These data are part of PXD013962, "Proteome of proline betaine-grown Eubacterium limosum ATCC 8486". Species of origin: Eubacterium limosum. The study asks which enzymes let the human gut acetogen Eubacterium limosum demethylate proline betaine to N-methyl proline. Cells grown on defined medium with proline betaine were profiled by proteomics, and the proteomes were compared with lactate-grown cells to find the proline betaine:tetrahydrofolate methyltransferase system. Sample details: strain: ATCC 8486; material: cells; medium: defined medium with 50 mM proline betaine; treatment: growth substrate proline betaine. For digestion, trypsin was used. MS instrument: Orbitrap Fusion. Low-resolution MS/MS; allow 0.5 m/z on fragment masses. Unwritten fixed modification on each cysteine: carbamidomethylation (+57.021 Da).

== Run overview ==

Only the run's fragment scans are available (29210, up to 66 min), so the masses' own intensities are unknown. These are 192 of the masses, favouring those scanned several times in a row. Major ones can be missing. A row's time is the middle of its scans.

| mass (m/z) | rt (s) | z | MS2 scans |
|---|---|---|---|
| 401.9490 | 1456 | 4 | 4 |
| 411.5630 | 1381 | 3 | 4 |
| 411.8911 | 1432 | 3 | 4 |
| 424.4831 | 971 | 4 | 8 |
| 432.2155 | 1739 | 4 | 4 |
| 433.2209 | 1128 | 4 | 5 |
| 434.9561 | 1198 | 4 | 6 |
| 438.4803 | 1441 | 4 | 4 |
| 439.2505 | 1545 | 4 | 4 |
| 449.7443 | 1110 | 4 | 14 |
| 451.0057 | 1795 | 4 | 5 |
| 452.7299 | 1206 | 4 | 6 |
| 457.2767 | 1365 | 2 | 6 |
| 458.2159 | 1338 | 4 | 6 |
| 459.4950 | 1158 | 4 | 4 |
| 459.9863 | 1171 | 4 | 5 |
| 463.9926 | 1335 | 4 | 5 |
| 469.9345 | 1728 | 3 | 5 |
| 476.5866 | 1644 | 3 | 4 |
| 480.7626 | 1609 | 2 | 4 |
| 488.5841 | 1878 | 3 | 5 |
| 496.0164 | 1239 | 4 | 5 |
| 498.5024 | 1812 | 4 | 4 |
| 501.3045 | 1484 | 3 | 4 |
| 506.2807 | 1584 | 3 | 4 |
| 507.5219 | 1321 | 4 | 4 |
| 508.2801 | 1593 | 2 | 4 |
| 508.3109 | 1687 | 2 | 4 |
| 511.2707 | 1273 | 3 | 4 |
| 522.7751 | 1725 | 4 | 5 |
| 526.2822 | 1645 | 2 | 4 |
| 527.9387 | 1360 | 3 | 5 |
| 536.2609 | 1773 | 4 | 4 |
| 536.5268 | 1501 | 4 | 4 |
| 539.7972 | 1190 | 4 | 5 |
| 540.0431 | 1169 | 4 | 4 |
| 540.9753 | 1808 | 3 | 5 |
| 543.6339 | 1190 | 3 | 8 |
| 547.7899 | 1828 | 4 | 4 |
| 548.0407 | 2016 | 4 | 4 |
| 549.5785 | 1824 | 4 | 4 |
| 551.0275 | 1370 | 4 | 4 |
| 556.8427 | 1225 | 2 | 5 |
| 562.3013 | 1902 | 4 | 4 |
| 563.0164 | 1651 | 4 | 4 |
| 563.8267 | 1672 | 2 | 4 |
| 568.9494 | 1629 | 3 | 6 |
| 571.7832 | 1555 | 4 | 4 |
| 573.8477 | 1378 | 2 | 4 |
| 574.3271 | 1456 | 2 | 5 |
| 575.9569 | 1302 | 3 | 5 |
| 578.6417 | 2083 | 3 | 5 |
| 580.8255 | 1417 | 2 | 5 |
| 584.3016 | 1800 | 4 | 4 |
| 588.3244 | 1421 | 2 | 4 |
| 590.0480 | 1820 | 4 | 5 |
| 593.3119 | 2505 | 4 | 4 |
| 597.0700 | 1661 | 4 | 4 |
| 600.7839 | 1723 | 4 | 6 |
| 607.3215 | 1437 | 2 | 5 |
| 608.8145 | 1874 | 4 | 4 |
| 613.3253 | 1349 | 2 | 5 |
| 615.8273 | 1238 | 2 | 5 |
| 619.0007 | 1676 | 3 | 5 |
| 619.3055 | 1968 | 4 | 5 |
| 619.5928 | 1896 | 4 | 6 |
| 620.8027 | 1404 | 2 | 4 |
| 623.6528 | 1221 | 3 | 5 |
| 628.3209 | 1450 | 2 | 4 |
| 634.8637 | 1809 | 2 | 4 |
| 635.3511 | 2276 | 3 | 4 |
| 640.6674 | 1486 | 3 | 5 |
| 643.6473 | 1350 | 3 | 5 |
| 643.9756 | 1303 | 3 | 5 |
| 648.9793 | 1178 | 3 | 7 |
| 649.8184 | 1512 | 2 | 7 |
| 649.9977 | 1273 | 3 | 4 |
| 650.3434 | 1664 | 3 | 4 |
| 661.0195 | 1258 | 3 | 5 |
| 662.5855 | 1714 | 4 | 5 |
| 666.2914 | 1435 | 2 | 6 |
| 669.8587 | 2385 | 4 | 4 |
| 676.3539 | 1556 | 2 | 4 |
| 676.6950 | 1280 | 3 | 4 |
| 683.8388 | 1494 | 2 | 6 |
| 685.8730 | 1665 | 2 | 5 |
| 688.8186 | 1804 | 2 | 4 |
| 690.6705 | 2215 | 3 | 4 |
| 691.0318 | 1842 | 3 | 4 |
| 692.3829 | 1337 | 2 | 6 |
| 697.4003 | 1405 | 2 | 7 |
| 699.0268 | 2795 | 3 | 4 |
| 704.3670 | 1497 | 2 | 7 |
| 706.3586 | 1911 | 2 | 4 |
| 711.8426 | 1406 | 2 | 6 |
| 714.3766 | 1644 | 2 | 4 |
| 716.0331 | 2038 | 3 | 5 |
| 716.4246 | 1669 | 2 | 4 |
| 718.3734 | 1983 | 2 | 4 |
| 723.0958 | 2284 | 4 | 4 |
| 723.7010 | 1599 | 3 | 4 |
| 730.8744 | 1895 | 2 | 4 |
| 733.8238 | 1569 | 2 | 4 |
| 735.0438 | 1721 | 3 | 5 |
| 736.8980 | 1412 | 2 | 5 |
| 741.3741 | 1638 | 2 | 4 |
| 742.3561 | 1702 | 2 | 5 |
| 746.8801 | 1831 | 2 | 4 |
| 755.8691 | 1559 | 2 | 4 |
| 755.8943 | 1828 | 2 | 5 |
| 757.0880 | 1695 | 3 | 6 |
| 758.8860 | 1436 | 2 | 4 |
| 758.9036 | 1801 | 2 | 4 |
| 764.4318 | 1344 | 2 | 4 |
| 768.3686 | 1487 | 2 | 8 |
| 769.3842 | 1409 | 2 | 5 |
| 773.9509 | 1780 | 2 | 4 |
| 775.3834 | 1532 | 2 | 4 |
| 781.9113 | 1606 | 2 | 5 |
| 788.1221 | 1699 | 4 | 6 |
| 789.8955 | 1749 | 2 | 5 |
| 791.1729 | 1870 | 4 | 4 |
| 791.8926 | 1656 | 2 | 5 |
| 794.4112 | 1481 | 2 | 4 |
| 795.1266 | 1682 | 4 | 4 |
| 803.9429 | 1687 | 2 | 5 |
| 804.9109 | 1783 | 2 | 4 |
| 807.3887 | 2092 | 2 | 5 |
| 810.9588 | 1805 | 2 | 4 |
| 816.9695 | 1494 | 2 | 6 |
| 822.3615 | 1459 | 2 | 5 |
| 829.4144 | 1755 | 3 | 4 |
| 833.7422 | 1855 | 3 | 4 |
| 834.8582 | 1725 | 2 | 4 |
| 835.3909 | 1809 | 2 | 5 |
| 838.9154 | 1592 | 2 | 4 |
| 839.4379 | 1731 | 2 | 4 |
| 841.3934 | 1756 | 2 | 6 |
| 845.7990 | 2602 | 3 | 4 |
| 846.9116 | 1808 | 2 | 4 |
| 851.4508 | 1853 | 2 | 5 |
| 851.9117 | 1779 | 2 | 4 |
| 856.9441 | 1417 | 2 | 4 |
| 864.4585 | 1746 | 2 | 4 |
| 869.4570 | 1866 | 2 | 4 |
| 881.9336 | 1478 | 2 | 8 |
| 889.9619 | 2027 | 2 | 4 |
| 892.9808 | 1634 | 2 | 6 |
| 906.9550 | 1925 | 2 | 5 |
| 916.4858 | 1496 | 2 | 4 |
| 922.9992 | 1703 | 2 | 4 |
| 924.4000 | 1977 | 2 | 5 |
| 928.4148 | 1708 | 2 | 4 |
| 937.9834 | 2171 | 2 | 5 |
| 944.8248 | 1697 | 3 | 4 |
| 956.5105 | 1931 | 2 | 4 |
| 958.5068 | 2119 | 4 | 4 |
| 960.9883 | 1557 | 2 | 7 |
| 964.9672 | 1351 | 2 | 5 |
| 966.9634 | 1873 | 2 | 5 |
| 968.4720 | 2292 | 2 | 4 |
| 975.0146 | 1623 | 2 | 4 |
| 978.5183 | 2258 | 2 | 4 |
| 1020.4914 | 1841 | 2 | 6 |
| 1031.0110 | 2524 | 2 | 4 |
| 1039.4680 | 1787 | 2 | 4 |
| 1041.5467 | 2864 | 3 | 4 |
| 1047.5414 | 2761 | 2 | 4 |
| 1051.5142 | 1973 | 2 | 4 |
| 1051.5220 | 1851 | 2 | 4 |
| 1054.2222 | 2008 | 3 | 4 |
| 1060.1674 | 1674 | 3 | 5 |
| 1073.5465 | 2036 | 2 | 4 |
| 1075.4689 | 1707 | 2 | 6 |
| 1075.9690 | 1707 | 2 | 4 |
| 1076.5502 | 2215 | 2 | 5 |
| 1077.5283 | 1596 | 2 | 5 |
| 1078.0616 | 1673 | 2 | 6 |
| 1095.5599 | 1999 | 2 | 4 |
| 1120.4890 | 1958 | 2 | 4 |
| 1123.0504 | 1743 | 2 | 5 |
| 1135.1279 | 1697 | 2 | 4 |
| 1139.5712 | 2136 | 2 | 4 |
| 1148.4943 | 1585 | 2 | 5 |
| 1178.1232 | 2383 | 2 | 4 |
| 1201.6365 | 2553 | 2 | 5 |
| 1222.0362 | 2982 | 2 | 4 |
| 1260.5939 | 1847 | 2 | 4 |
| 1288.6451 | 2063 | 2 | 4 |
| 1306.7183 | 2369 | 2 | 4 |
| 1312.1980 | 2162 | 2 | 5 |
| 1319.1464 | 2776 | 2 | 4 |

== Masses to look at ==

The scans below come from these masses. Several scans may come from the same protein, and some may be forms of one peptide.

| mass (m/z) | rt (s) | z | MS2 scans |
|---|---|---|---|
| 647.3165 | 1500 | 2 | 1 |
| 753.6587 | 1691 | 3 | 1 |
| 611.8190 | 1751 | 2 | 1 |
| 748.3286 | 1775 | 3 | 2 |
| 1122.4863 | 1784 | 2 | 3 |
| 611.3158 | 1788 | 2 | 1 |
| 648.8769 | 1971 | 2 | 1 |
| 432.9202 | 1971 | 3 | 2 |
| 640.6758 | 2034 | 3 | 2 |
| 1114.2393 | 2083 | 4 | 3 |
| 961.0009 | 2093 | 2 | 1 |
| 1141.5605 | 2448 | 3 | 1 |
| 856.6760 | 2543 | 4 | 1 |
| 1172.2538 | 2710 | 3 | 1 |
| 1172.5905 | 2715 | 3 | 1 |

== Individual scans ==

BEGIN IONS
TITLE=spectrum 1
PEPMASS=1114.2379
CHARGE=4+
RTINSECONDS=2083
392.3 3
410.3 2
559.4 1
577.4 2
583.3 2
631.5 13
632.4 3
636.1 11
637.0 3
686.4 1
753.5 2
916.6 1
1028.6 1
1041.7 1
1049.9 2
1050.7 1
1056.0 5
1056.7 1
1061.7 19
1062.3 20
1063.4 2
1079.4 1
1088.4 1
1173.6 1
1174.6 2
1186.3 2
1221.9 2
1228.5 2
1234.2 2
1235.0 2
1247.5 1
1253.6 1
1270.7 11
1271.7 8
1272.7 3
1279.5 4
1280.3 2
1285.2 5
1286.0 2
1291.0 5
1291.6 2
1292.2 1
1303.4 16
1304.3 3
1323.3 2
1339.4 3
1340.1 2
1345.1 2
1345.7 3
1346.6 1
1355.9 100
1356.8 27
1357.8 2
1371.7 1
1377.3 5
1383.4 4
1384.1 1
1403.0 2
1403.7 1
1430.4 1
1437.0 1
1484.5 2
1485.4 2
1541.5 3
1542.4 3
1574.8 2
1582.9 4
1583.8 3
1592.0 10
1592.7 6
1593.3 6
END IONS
Peaks accounted for: 583.3: y4+; 1270.7: y10+; 636.1: y10++; 1484.5: b26++; 1541.5: b27++ +N; 1061.7: b28+++ +T; 1592.0: b28++ or y26++; 1271.7: y10+ M+1
Assignment: DLVGHAMDMTPTMLNYQTHVDADSCYNTPPCYGIYICK as its M+2 isotope (prob. 65%); alternatively DLVGHAMDMTPTMLN(+0.98)YQTHVDADSCYNTPPCYGIYICK as its M+1 isotope (prob. 15%); alternatively other (prob. 20%)

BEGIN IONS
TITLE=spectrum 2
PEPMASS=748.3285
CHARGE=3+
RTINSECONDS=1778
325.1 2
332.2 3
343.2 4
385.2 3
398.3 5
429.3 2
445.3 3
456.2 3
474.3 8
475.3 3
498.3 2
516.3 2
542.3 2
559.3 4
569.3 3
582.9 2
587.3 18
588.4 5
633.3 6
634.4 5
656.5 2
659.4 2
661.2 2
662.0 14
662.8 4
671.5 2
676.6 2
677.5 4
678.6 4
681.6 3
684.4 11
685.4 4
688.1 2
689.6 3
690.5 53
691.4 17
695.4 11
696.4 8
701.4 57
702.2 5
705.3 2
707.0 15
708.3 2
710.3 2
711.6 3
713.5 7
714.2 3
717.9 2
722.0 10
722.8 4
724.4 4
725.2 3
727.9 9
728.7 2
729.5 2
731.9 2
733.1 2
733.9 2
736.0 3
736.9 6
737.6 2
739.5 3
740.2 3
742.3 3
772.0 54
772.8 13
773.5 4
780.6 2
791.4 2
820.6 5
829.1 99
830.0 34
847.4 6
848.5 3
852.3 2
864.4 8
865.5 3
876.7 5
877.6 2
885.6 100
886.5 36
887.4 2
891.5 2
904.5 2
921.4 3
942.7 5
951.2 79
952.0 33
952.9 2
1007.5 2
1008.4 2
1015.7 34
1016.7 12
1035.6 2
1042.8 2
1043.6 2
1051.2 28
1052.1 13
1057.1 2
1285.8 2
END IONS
Peaks accounted for: 659.4: y5+; 582.9: y10++; 633.3: y11++ +T; 662.0: y12++ +G; 690.5: y13++ +G; 772.0: y14++ +Y; 829.1: y15++ +N; 885.6: y16++ +L; 951.2: y17++ +M; 1015.7: y18++ +E; 1051.2: y19++ +A; 343.2: b4+; 474.3: b5+ +M; 587.3: b6+ +L; 701.4: b7+ +N; 864.4: b8+ +Y; 921.4: b9+ +G; 456.2: b5-H2O+; 684.4: b7-NH3+; 695.4: y19-H2O+++ or y19-NH3+++; 475.3: b5+ M+1; 588.4: b6+ M+1; 685.4: b7-NH3+ M+1; 702.2: b7+ M+1; 865.5: b8+ M+1
Assignment: AAAEMLNYGGTGMSVMEMSHR (prob. 99%)

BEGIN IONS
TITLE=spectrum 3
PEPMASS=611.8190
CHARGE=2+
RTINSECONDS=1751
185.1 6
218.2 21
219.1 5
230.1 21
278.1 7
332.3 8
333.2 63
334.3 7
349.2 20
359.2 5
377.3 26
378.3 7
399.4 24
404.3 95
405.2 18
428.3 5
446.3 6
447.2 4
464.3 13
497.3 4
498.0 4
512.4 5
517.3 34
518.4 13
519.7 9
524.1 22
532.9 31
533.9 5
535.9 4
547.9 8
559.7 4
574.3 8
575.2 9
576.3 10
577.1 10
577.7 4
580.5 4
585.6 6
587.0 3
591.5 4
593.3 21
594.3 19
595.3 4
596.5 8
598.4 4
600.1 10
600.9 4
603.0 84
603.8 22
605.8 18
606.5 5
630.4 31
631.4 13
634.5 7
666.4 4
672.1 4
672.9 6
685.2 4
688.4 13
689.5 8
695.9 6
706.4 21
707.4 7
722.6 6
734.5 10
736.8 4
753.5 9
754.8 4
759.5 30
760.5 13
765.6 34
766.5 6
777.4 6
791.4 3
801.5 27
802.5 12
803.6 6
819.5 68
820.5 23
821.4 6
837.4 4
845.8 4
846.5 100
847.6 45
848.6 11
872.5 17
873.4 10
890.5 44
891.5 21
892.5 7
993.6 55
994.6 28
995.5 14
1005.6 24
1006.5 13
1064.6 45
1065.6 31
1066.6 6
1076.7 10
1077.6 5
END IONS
Peaks accounted for: 218.2: y2+ +AK; 333.2: y3+ +D; 404.3: y4+ +A; 517.3: y5+ +L; 630.4: y6+ +I; 759.5: y7+ +E; 846.5: y8+ +S; 993.6: y9+ +F; 497.3: y9++; 1064.6: y10+ +A; 532.9: y10++; 230.1: b3+ +SAA; 377.3: b4+ +F; 464.3: b5+ +S; 593.3: b6+ +E; 706.4: b7+ +I; 819.5: b8+ +L; 890.5: b9+ +A; 1005.6: b10+ +D; 1076.7: b11+ +A; 359.2: b4-H2O+; 446.3: b5-H2O+; 575.2: b6-H2O+; 688.4: b7-H2O+; 801.5: b8-H2O+; 872.5: b9-H2O+; 349.2: a4+; 603.0: precursor-H2O++; 378.3: b4+ M+1; 405.2: y4+ M+1; 518.4: y5+ M+1; 631.4: y6+ M+1; 689.5: b7-H2O+ M+1; 707.4: b7+ M+1; 760.5: y7+ M+1; 802.5: b8-H2O+ M+1; 820.5: b8+ M+1; 847.6: y8+ M+1; 873.4: b9-H2O+ M+1; 891.5: b9+ M+1; 994.6: y9+ M+1; 1006.5: b10+ M+1; 1065.6: y10+ M+1; 1077.6: b11+ M+1
Assignment: SAAFSEILADAK (prob. 99%)

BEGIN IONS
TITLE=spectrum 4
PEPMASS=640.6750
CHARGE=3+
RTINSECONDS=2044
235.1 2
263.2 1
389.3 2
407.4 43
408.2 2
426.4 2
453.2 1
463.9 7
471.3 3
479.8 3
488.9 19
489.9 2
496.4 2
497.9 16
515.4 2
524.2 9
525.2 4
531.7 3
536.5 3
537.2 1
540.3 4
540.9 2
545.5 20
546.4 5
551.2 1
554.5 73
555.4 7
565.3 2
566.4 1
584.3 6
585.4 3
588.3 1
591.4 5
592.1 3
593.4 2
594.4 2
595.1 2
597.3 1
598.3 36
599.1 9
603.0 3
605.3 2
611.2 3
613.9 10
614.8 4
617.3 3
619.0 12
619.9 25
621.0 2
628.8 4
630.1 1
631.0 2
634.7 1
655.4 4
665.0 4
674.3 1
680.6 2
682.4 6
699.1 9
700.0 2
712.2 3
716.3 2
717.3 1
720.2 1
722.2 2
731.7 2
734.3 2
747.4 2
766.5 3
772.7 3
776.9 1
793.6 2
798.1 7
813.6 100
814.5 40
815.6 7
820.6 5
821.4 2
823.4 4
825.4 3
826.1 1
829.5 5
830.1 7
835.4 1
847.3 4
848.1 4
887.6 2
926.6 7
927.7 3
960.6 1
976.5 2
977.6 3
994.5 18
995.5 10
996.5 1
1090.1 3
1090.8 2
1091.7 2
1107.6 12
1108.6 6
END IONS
Peaks accounted for: 617.3: y5+; 813.6: y7+ +PV; 407.4: y7++; 926.6: y8+ +L; 591.4: y11++ +PSA; 619.9: y12++ +G; 699.1: y14++ +SA; 829.5: y16++ +NF; 524.2: b4+; 682.4: b6+ +SA; 994.5: b10+; 497.9: b10++; 1107.6: b11+ +L; 554.5: b11++; 766.5: b15++; 887.6: b17++ +LE; 471.3: y4-NH3+; 488.9: b10-H2O++; 545.5: b11-H2O++; 525.2: b4+ M+1; 814.5: y7+ M+1; 927.7: y8+ M+1; 995.5: b10+ M+1; 1108.6: b11+ M+1
Assignment: VYNFSAGPSALPVEVLEK (prob. 99%)

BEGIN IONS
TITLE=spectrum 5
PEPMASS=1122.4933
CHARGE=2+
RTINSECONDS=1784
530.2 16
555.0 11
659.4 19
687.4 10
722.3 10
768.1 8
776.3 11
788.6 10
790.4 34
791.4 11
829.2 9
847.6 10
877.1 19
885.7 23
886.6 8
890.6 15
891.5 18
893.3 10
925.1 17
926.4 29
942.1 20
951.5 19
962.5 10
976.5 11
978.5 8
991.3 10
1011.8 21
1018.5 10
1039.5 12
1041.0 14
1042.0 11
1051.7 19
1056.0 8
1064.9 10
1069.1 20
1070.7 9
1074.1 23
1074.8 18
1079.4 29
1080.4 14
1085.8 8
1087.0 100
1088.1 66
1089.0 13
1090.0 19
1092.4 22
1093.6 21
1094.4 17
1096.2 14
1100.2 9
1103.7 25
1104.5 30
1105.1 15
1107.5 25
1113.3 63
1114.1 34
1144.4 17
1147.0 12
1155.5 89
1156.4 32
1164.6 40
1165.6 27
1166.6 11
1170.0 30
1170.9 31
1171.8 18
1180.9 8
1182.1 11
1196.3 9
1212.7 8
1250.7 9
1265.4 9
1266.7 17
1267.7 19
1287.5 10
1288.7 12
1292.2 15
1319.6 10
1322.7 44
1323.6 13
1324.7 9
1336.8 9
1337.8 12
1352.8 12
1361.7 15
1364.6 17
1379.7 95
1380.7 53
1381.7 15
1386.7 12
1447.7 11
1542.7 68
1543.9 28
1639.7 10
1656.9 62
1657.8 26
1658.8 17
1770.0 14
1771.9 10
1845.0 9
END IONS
Peaks accounted for: 530.2: y4+; 659.4: y5+ +E; 790.4: y6+ +M; 976.5: y8+ +SV; 1107.5: y9+ +M; 1164.6: y10+ +G; 1322.7: y12+ +GT; 1379.7: y13+ +G; 1542.7: y14+ +Y; 1656.9: y15+ +N; 1770.0: y16+ +L; 885.7: y16++; 978.5: b10+; 1267.7: b13+ +TGM; 1845.0: b18+; 1361.7: y13-H2O+; 1639.7: y15-NH3+; 1113.3: precursor-H2O++; 791.4: y6+ M+1; 1165.6: y10+ M+1; 1323.6: y12+ M+1; 1380.7: y13+ M+1; 1543.9: y14+ M+1; 1657.8: y15+ M+1
Assignment: AAAEMLNYGGTGMSVMEMSHR as its M+1 isotope (prob. 98%)

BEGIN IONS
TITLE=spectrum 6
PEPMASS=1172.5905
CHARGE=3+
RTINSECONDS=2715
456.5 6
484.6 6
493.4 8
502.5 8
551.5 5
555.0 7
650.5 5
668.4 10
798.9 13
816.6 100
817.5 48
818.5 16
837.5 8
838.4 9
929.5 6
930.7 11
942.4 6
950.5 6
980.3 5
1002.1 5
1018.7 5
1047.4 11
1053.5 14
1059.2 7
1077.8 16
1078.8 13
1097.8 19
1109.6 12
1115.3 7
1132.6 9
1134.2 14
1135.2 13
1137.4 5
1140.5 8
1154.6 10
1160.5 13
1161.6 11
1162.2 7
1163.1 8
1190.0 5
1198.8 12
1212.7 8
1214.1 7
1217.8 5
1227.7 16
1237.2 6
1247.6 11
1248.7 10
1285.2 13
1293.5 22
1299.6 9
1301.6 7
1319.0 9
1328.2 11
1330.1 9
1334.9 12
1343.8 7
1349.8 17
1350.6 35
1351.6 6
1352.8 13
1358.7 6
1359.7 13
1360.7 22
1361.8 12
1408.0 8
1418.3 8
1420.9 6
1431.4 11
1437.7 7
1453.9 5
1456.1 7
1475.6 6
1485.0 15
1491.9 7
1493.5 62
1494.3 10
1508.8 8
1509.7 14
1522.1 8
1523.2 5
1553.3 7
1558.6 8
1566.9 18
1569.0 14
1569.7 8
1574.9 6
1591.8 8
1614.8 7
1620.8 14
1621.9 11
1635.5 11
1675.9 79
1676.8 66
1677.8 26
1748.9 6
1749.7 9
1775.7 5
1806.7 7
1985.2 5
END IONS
Peaks accounted for: 930.7: y8+; 1132.6: y10+ +AM; 1508.8: y13+ +TQF; 1330.1: y24++; 1493.5: y27++ +PDN; 1247.6: b11+; 1360.7: b12+ +L; 1620.8: b14+ +FL; 1748.9: b15+ +Q; 1227.7: b23++; 1293.5: b24++ +M; 1349.8: b25++ +I; 1569.0: b29++; 838.4: b8-H2O+; 1109.6: b21-H2O++; 1675.9: b31-H2O++; 1361.8: b12+ M+1; 1621.9: b14+ M+1
Assignment: ELMGVPDNYDILFLQGGGSTQFAMIPLN(+0.98)LMTK as its M+1 isotope (prob. 80%); alternatively ELMGVPDNYDILFLQGGGSTQ(+0.98)FAMIPLNLMTK as its M+1 isotope (prob. 5%)

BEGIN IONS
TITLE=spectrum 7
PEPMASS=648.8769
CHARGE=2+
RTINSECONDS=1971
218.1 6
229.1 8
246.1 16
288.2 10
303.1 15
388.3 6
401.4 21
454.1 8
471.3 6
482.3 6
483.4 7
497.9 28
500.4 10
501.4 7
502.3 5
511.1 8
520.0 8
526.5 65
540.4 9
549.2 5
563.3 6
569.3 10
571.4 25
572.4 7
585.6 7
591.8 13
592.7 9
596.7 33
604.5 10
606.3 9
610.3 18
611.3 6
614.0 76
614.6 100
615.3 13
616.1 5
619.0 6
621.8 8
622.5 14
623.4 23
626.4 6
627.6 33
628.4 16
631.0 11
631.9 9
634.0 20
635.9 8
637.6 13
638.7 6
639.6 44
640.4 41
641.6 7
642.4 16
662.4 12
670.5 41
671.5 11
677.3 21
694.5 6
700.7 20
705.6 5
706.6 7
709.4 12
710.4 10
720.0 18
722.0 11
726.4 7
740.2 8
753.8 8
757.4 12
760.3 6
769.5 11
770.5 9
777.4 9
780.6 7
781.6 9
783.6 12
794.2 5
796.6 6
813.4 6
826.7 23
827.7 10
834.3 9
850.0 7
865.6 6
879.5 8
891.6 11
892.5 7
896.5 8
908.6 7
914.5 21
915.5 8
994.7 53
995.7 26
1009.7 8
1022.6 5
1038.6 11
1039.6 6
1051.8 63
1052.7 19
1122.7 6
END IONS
Peaks accounted for: 288.2: y2+ +IR; 401.4: y3+ +I; 500.4: y4+ +V; 571.4: y5+ +A; 670.5: y6+ +V; 769.5: y7+ +V; 826.7: y8+ +G; 994.7: y10+ +PA; 497.9: y10++; 1051.8: y11+ +G; 526.5: y11++; 246.1: b2+ +NM; 303.1: b3+ +G; 471.3: b5+ +PA; 726.4: b8+ +GVV; 896.5: b10+ +AV; 1009.7: b11+ +I; 1122.7: b12+ +I; 482.3: y4-H2O+; 483.4: y4-NH3+; 229.1: b2-NH3+; 454.1: b5-NH3+; 610.3: b7-NH3+; 709.4: b8-NH3+; 879.5: b10-NH3+; 218.1: a2+; 639.6: precursor-H2O++; 572.4: y5+ M+1; 611.3: b7-NH3+ M+1; 671.5: y6+ M+1; 827.7: y8+ M+1; 995.7: y10+ M+1; 1052.7: y11+ M+1
Assignment: NMGPAGVVAVIIR (prob. 99%)

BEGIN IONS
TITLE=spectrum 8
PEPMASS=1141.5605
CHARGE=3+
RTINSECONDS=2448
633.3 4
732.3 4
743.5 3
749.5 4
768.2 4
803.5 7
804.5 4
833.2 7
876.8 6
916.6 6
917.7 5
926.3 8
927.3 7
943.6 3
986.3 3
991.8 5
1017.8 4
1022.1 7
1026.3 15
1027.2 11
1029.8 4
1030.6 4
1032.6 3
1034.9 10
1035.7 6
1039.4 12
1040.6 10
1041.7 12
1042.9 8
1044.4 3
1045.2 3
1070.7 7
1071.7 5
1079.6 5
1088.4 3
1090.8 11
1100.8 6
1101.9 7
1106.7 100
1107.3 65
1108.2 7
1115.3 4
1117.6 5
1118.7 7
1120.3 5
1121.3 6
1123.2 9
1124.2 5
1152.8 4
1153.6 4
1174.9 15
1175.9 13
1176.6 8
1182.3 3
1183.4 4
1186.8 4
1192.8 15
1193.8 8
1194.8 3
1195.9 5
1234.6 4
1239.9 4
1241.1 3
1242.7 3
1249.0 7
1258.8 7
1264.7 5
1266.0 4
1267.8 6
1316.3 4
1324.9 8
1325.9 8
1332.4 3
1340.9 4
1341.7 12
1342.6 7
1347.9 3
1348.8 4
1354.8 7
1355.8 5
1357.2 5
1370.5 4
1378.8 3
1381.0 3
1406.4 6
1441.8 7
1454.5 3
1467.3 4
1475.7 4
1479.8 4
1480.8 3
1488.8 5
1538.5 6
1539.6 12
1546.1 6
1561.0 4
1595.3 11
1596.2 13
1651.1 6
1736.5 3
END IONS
Peaks accounted for: 926.3: y8+; 1039.4: y9+ +L; 1041.7: y19++; 1090.8: y20++ +V; 1341.7: b12+; 1034.9: b19++; 1192.8: b22++ +SN(+0.98)I; 1595.3: b29++; 1026.3: b19-NH3++ or b19-H2O++; 1342.6: b12+ M+1
Assignment: FRPDNLPETGDVPLIADMSSN(+0.98)ILSEVYDVSK (prob. 90%)

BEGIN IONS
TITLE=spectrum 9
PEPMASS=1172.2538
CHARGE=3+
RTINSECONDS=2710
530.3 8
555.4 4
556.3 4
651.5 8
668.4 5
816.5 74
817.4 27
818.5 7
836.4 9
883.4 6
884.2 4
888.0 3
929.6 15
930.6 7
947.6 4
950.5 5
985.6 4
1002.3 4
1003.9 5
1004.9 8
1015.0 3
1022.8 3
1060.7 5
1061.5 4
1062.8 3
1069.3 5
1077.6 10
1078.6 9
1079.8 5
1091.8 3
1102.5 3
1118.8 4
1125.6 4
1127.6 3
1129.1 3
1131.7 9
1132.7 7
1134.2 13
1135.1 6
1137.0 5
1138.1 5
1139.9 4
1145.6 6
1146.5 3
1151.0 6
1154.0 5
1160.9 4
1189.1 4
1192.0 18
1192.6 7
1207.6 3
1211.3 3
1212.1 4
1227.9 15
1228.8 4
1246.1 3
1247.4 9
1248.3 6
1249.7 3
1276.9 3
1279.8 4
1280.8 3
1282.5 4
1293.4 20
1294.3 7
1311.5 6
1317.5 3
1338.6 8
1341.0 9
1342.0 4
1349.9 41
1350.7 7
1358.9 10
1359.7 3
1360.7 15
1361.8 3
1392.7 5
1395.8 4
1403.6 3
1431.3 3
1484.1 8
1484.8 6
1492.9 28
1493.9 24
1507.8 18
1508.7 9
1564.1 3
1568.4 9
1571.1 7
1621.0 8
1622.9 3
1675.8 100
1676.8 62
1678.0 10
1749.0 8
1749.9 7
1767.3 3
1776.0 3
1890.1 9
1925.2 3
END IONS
Peaks accounted for: 816.5: y7+; 929.6: y8+ +I; 1060.7: y9+ +M; 1131.7: y10+ +A; 1507.8: y13+ +TQF; 883.4: y17++; 947.6: y18++ +Q; 1077.6: y20++ +FL; 1134.2: y21++ +L; 1492.9: y27++; 530.3: b5+; 1247.4: b11+; 1360.7: b12+ +L; 1192.0: b22++; 1227.9: b23++ +A; 1293.4: b24++ +M; 1349.9: b25++ +I; 1568.4: b29++; 1675.8: b31-H2O++; 1749.0: b15+ or y17-NH3+; 817.4: y7+ M+1; 930.6: y8+ M+1; 1132.7: y10+ M+1; 1361.8: b12+ M+1; 1508.7: y13+ M+1
Assignment: ELMGVPDNYDILFLQGGGSTQFAMIPLNLMTK as its M+1 isotope (prob. 90%)

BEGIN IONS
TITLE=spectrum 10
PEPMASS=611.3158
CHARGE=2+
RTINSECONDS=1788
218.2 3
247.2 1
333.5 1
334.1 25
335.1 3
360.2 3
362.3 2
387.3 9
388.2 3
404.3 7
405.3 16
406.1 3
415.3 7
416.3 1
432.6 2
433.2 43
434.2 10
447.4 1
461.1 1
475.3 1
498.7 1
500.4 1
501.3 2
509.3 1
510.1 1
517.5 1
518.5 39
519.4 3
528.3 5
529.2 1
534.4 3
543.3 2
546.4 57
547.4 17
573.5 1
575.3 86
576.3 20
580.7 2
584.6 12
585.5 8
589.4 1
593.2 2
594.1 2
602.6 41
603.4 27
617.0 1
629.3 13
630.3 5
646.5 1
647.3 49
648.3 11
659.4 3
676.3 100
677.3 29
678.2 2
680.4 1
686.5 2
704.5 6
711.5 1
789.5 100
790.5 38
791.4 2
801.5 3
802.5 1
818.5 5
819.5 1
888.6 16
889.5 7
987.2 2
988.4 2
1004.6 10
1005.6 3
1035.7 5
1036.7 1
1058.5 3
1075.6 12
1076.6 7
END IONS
Peaks accounted for: 218.2: y2+ +AK; 404.3: y3+ +W; 575.3: y5+ +GN; 676.3: y6+ +T; 789.5: y7+ +I; 888.6: y8+ +V; 1035.7: y9+ +F; 334.1: b3+ +ADF; 433.2: b4+ +V; 546.4: b5+ +I; 647.3: b6+ +T; 704.5: b7+ +G; 818.5: b8+ +N; 1004.6: b9+ +W; 1075.6: b10+ +A; 387.3: y3-NH3+; 659.4: y6-NH3+; 415.3: b4-H2O+; 528.3: b5-H2O+; 629.3: b6-H2O+; 801.5: b8-NH3+; 1058.5: b10-NH3+; 405.3: a4+; 518.5: y4+ or y9++; 602.6: precursor-H2O++; 388.2: y3-NH3+ M+1; 416.3: b4-H2O+ M+1; 434.2: b4+ M+1; 529.2: b5-H2O+ M+1; 547.4: b5+ M+1; 576.3: y5+ M+1; 630.3: b6-H2O+ M+1; 648.3: b6+ M+1; 677.3: y6+ M+1; 790.5: y7+ M+1; 802.5: b8-NH3+ M+1; 819.5: b8+ M+1; 889.5: y8+ M+1; 1005.6: b9+ M+1; 1036.7: y9+ M+1; 1076.6: b10+ M+1
Assignment: ADFVITGNWAK (prob. 99%)

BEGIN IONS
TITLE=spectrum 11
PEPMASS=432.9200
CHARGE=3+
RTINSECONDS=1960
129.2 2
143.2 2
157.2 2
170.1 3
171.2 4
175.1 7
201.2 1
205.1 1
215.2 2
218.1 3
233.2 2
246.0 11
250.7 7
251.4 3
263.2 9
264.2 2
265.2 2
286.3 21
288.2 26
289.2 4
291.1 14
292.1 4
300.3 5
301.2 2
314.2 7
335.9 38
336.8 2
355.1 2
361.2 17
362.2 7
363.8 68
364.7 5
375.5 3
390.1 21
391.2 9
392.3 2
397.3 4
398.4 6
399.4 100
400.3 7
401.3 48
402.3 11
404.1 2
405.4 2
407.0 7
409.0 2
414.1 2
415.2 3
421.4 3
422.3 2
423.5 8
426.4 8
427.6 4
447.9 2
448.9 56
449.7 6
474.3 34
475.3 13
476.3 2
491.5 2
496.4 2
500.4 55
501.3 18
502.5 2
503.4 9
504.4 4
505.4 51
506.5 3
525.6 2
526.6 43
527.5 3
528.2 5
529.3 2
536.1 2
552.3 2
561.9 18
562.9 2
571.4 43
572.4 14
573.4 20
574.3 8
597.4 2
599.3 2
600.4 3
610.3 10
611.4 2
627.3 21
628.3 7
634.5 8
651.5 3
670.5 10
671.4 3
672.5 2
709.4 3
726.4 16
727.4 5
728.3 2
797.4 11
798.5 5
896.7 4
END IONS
The same neutral mass as scan 7, at another charge and at about the same time. The peaks in common include scan 7's b2+, b8+, y2+, y3+, y4+, y5+, y6+ and y11++.
Peaks accounted for: 175.1: y1+ +R; 288.2: y2+ +I; 401.3: y3+ +I; 500.4: y4+ +V; 571.4: y5+ +A; 286.3: y5++; 670.5: y6+ +V; 335.9: y6++; 526.6: y11++; 246.0: b2+ +NM; 528.2: b6+; 627.3: b7+ +V; 726.4: b8+ +V; 363.8: b8++; 797.4: b9+ +A; 399.4: b9++; 448.9: b10++ +V; 505.4: b11++ +I; 561.9: b12++ +I; 610.3: b7-NH3+; 390.1: b9-H2O++; 218.1: a2+; 402.3: y3+ M+1; 501.3: y4+ M+1; 529.3: b6+ M+1; 572.4: y5+ M+1; 611.4: b7-NH3+ M+1; 628.3: b7+ M+1; 671.4: y6+ M+1; 727.4: b8+ M+1; 798.5: b9+ M+1
Assignment: NMGPAGVVAVIIR (prob. 99%)

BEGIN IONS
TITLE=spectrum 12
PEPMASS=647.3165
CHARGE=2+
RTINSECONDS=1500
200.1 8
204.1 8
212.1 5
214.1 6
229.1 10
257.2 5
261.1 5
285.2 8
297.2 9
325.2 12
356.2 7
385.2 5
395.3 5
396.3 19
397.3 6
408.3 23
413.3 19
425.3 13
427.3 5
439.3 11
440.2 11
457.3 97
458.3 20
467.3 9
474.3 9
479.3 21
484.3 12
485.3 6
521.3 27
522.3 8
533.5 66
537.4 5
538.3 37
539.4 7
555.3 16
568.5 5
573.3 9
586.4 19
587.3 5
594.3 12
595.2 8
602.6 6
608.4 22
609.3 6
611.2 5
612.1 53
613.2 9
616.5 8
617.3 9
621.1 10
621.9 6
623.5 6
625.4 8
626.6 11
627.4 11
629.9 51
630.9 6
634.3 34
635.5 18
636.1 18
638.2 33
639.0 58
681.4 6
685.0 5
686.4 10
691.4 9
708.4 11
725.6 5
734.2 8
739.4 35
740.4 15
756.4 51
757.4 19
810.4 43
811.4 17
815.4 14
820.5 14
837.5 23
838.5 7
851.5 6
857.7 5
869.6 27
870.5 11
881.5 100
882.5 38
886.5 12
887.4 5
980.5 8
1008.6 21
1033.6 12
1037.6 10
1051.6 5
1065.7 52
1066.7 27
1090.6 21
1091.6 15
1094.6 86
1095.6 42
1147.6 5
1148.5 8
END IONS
Peaks accounted for: 261.1: y2+ +NK; 408.3: y3+ +F; 479.3: y4+ +A; 608.4: y5+ +E; 739.4: y6+ +M; 810.4: y7+ +A; 881.5: y8+ +A; 980.5: y9+ +V; 1037.6: y10+ +G; 1094.6: y11+ +G; 612.1: y12++ +Q; 200.1: b2+ +AQ; 257.2: b3+ +G; 413.3: b5+ +GV; 484.3: b6+ +A; 555.3: b7+ +A; 686.4: b8+ +M; 815.4: b9+ +E; 886.5: b10+ +A; 1033.6: b11+ +F; 1147.6: b12+ +N; 297.2: b4-NH3+; 395.3: b5-H2O+; 396.3: b5-NH3+; 467.3: b6-NH3+; 537.4: b7-H2O+; 538.3: b7-NH3+; 229.1: a3+; 385.2: a5+; 638.2: precursor-H2O++; 397.3: b5-NH3+ M+1; 539.4: b7-NH3+ M+1; 609.3: y5+ M+1; 740.4: y6+ M+1; 811.4: y7+ M+1; 882.5: y8+ M+1; 887.4: b10+ M+1; 1095.6: y11+ M+1
Assignment: AQGGVAAMEAFNK (prob. 99%)

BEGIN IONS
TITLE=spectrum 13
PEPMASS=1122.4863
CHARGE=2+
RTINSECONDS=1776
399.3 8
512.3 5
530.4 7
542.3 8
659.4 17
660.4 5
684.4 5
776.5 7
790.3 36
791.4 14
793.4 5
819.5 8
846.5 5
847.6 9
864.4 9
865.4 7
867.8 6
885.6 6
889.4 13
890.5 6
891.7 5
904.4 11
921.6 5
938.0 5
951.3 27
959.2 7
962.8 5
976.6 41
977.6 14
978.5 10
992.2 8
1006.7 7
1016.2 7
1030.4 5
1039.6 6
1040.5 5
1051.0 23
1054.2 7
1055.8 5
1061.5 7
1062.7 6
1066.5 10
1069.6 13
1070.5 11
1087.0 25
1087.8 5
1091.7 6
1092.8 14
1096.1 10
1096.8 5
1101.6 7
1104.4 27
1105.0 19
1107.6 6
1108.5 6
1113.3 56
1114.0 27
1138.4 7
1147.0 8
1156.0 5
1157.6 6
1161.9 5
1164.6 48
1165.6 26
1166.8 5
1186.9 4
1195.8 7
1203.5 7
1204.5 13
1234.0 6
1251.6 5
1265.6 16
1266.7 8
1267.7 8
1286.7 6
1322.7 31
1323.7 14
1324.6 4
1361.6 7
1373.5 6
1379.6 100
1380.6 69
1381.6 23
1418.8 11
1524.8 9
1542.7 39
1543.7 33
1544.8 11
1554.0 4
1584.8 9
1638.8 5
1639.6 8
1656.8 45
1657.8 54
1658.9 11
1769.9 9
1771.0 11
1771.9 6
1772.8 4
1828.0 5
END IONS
Peaks accounted for: 399.3: y3+ +SHR; 530.4: y4+ +M; 659.4: y5+ +E; 790.3: y6+ +M; 889.4: y7+ +V; 976.6: y8+ +S; 1107.6: y9+ +M; 1164.6: y10+ +G; 1265.6: y11+ +T; 1322.7: y12+ +G; 1379.6: y13+ +G; 1542.7: y14+ +Y; 1656.8: y15+ +N; 1769.9: y16+ +L; 885.6: y16++; 951.3: y17++ +M; 1051.0: y19++ +AE; 864.4: b8+; 921.6: b9+ +G; 1267.7: b13+; 1584.8: b16+ +SVM; 512.3: y4-H2O+; 1361.6: y13-H2O+; 1524.8: y14-H2O+; 1638.8: y15-H2O+; 684.4: b7-NH3+; 846.5: b8-H2O+; 847.6: b8-NH3+; 904.4: b9-NH3+; 1061.5: b11-H2O+; 1828.0: b18-NH3+; 1113.3: precursor-H2O++; 660.4: y5+ M+1; 791.4: y6+ M+1; 890.5: y7+ M+1; 977.6: y8+ M+1; 1165.6: y10+ M+1; 1266.7: y11+ M+1; 1323.7: y12+ M+1; 1380.6: y13+ M+1; 1543.7: y14+ M+1; 1657.8: y15+ M+1; 1771.0: y16+ M+1
Assignment: AAAEMLNYGGTGMSVMEMSHR as its M+1 isotope (prob. 99%)

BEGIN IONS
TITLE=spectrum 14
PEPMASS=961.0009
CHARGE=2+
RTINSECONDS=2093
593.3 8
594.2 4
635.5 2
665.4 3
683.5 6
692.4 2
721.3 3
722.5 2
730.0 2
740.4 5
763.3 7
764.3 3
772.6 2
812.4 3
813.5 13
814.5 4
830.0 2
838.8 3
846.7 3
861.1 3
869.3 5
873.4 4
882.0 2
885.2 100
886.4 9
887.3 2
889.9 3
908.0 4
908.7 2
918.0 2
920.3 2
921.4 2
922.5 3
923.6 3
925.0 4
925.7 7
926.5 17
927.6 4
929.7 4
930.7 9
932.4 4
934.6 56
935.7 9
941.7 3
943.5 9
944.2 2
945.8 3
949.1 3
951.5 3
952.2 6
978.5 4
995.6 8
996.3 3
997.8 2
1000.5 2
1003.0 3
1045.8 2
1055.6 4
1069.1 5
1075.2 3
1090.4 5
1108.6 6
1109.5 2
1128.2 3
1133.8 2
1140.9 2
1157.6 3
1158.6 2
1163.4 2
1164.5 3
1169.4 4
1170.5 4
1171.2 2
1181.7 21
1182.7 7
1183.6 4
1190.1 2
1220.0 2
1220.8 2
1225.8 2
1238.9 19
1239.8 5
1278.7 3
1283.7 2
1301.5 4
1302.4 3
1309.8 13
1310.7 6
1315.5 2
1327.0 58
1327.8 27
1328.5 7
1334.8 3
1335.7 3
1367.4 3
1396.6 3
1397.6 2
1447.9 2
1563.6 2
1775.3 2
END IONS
Peaks accounted for: 813.5: y7+; 926.5: y8+ +L; 1181.7: y11+ +PSA; 1238.9: y12+ +G; 1309.8: y13+ +A; 683.5: b6+; 740.4: b7+ +G; 995.6: b10+ +PSA; 1108.6: b11+ +L; 665.4: b6-H2O+; 978.5: b10-NH3+; 814.5: y7+ M+1; 927.6: y8+ M+1; 1109.5: b11+ M+1; 1182.7: y11+ M+1; 1239.8: y12+ M+1; 1310.7: y13+ M+1
Assignment: VYN(+0.98)FSAGPSALPVEVLEK (prob. 95%)

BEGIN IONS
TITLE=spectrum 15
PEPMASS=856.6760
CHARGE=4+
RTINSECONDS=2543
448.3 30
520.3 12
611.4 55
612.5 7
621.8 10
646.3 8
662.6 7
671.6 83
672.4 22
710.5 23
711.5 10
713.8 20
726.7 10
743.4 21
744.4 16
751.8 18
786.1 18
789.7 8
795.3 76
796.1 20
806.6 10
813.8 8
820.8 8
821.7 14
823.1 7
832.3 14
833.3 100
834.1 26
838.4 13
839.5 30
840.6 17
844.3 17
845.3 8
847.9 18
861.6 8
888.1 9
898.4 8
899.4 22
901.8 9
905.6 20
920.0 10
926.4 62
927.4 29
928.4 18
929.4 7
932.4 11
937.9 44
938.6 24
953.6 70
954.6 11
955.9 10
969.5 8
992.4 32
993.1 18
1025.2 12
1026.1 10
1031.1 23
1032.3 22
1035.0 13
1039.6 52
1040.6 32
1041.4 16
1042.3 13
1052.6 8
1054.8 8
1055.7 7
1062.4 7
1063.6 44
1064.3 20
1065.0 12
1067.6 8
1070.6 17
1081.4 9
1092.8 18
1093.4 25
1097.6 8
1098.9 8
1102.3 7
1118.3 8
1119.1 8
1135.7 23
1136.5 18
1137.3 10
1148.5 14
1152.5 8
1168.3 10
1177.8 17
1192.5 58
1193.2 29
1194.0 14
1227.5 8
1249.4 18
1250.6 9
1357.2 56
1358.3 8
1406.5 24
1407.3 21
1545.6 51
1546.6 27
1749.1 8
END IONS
Peaks accounted for: 448.3: y4+; 611.4: y5+ +Y; 710.5: y6+ +V; 839.5: y7+ +E; 1039.6: y9+ +LS; 520.3: y9++; 993.1: y18++; 1227.5: y23++; 743.4: b6+; 969.5: b8+ +PE; 1070.6: b9+ +T; 671.6: b12++ +GDV; 833.3: b15++ +PLI; 1035.0: b19++; 1192.5: b22++ +SN(+0.98)I; 1249.4: b23++ +L; 1357.2: b25++ +SE; 1545.6: b28++ +VYD; 1052.6: b9-H2O+; 926.4: y8+ or b17++; 612.5: y5+ M+1; 711.5: y6+ M+1; 840.6: y7+ M+1; 1040.6: y9+ M+1
Assignment: FRPDNLPETGDVPLIADMSSN(+0.98)ILSEVYDVSK as its M+1 isotope (prob. 65%); alternatively FRPDNLPETGDVPLIADMSSNILSEVYDVSK as its M+2 isotope (prob. 25%)

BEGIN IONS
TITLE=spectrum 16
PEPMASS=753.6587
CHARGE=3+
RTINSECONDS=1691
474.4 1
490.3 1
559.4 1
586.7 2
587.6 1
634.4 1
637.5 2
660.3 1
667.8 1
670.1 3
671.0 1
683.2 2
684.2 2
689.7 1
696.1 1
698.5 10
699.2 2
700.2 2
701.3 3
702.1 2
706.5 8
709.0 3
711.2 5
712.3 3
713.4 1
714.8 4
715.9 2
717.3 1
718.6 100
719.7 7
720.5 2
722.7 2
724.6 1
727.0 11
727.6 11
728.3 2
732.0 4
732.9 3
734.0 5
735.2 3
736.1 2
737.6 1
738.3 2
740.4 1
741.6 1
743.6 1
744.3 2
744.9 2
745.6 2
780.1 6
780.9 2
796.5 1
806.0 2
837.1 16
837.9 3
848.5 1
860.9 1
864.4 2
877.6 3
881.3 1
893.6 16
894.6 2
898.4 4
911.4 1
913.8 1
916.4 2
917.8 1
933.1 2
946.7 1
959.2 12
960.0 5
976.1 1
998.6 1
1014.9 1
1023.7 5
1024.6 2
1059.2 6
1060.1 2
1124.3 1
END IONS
Peaks accounted for: 670.1: y12++; 698.5: y13++ +G; 780.1: y14++ +Y; 837.1: y15++ +N; 893.6: y16++ +L; 959.2: y17++ +M; 1023.7: y18++ +E; 1059.2: y19++ +A; 701.3: b7+; 702.1: b7+ M+1
Assignment: AAAEMLNYGGTGM(+15.99)SVMEMSHR (prob. 35%); alternatively AAAEMLNYGGTGMSVM(+15.99)EMSHR (prob. 30%); alternatively AAAEMLNYGGTGMSVMEM(+15.99)SHR (prob. 25%)

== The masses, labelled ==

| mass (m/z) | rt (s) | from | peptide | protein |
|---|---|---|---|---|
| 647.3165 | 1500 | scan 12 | AQGGVAAMEAFNK | serC |
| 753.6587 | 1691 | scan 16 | AAAEMLNYGGTGM(+15.99)SVMEMSHR (site uncertain) | serC |
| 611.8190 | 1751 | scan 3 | SAAFSEILADAK | serC |
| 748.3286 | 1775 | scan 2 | AAAEMLNYGGTGMSVMEMSHR | serC |
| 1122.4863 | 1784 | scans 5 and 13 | AAAEMLNYGGTGMSVMEMSHR as its M+1 isotope | serC |
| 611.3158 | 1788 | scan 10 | ADFVITGNWAK | serC |
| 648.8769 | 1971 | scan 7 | NMGPAGVVAVIIR | serC |
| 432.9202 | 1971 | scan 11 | NMGPAGVVAVIIR | serC |
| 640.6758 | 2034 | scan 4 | VYNFSAGPSALPVEVLEK | serC |
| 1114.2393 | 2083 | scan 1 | DLVGHAMDMTPTMLNYQTHVDADSCYNTPPCYGIYICK as its M+2 isotope (uncertain) | serC |
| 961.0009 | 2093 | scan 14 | VYN(+0.98)FSAGPSALPVEVLEK | serC |
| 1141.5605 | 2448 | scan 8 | FRPDNLPETGDVPLIADMSSN(+0.98)ILSEVYDVSK | serC |
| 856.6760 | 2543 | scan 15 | FRPDNLPETGDVPLIADMSSN(+0.98)ILSEVYDVSK as its M+1 isotope (uncertain) | serC |
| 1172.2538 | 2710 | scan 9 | ELMGVPDNYDILFLQGGGSTQFAMIPLNLMTK as its M+1 isotope | serC |
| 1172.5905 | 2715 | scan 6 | ELMGVPDNYDILFLQGGGSTQFAMIPLN(+0.98)LMTK as its M+1 isotope (uncertain) | serC |

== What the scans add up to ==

- Scans 1, 2, 3, 4, 5, 6, 7, 8, 9, 10, 11, 12, 13, 14, 15 and 16: 9 peptides of Phosphoserine aminotransferase (serC, A0AAC9W1M2). These scans cover residues 4-54, 59-90, 94-104, 158-188, 199-211, 213-250 and 258-270 of its 362 residues.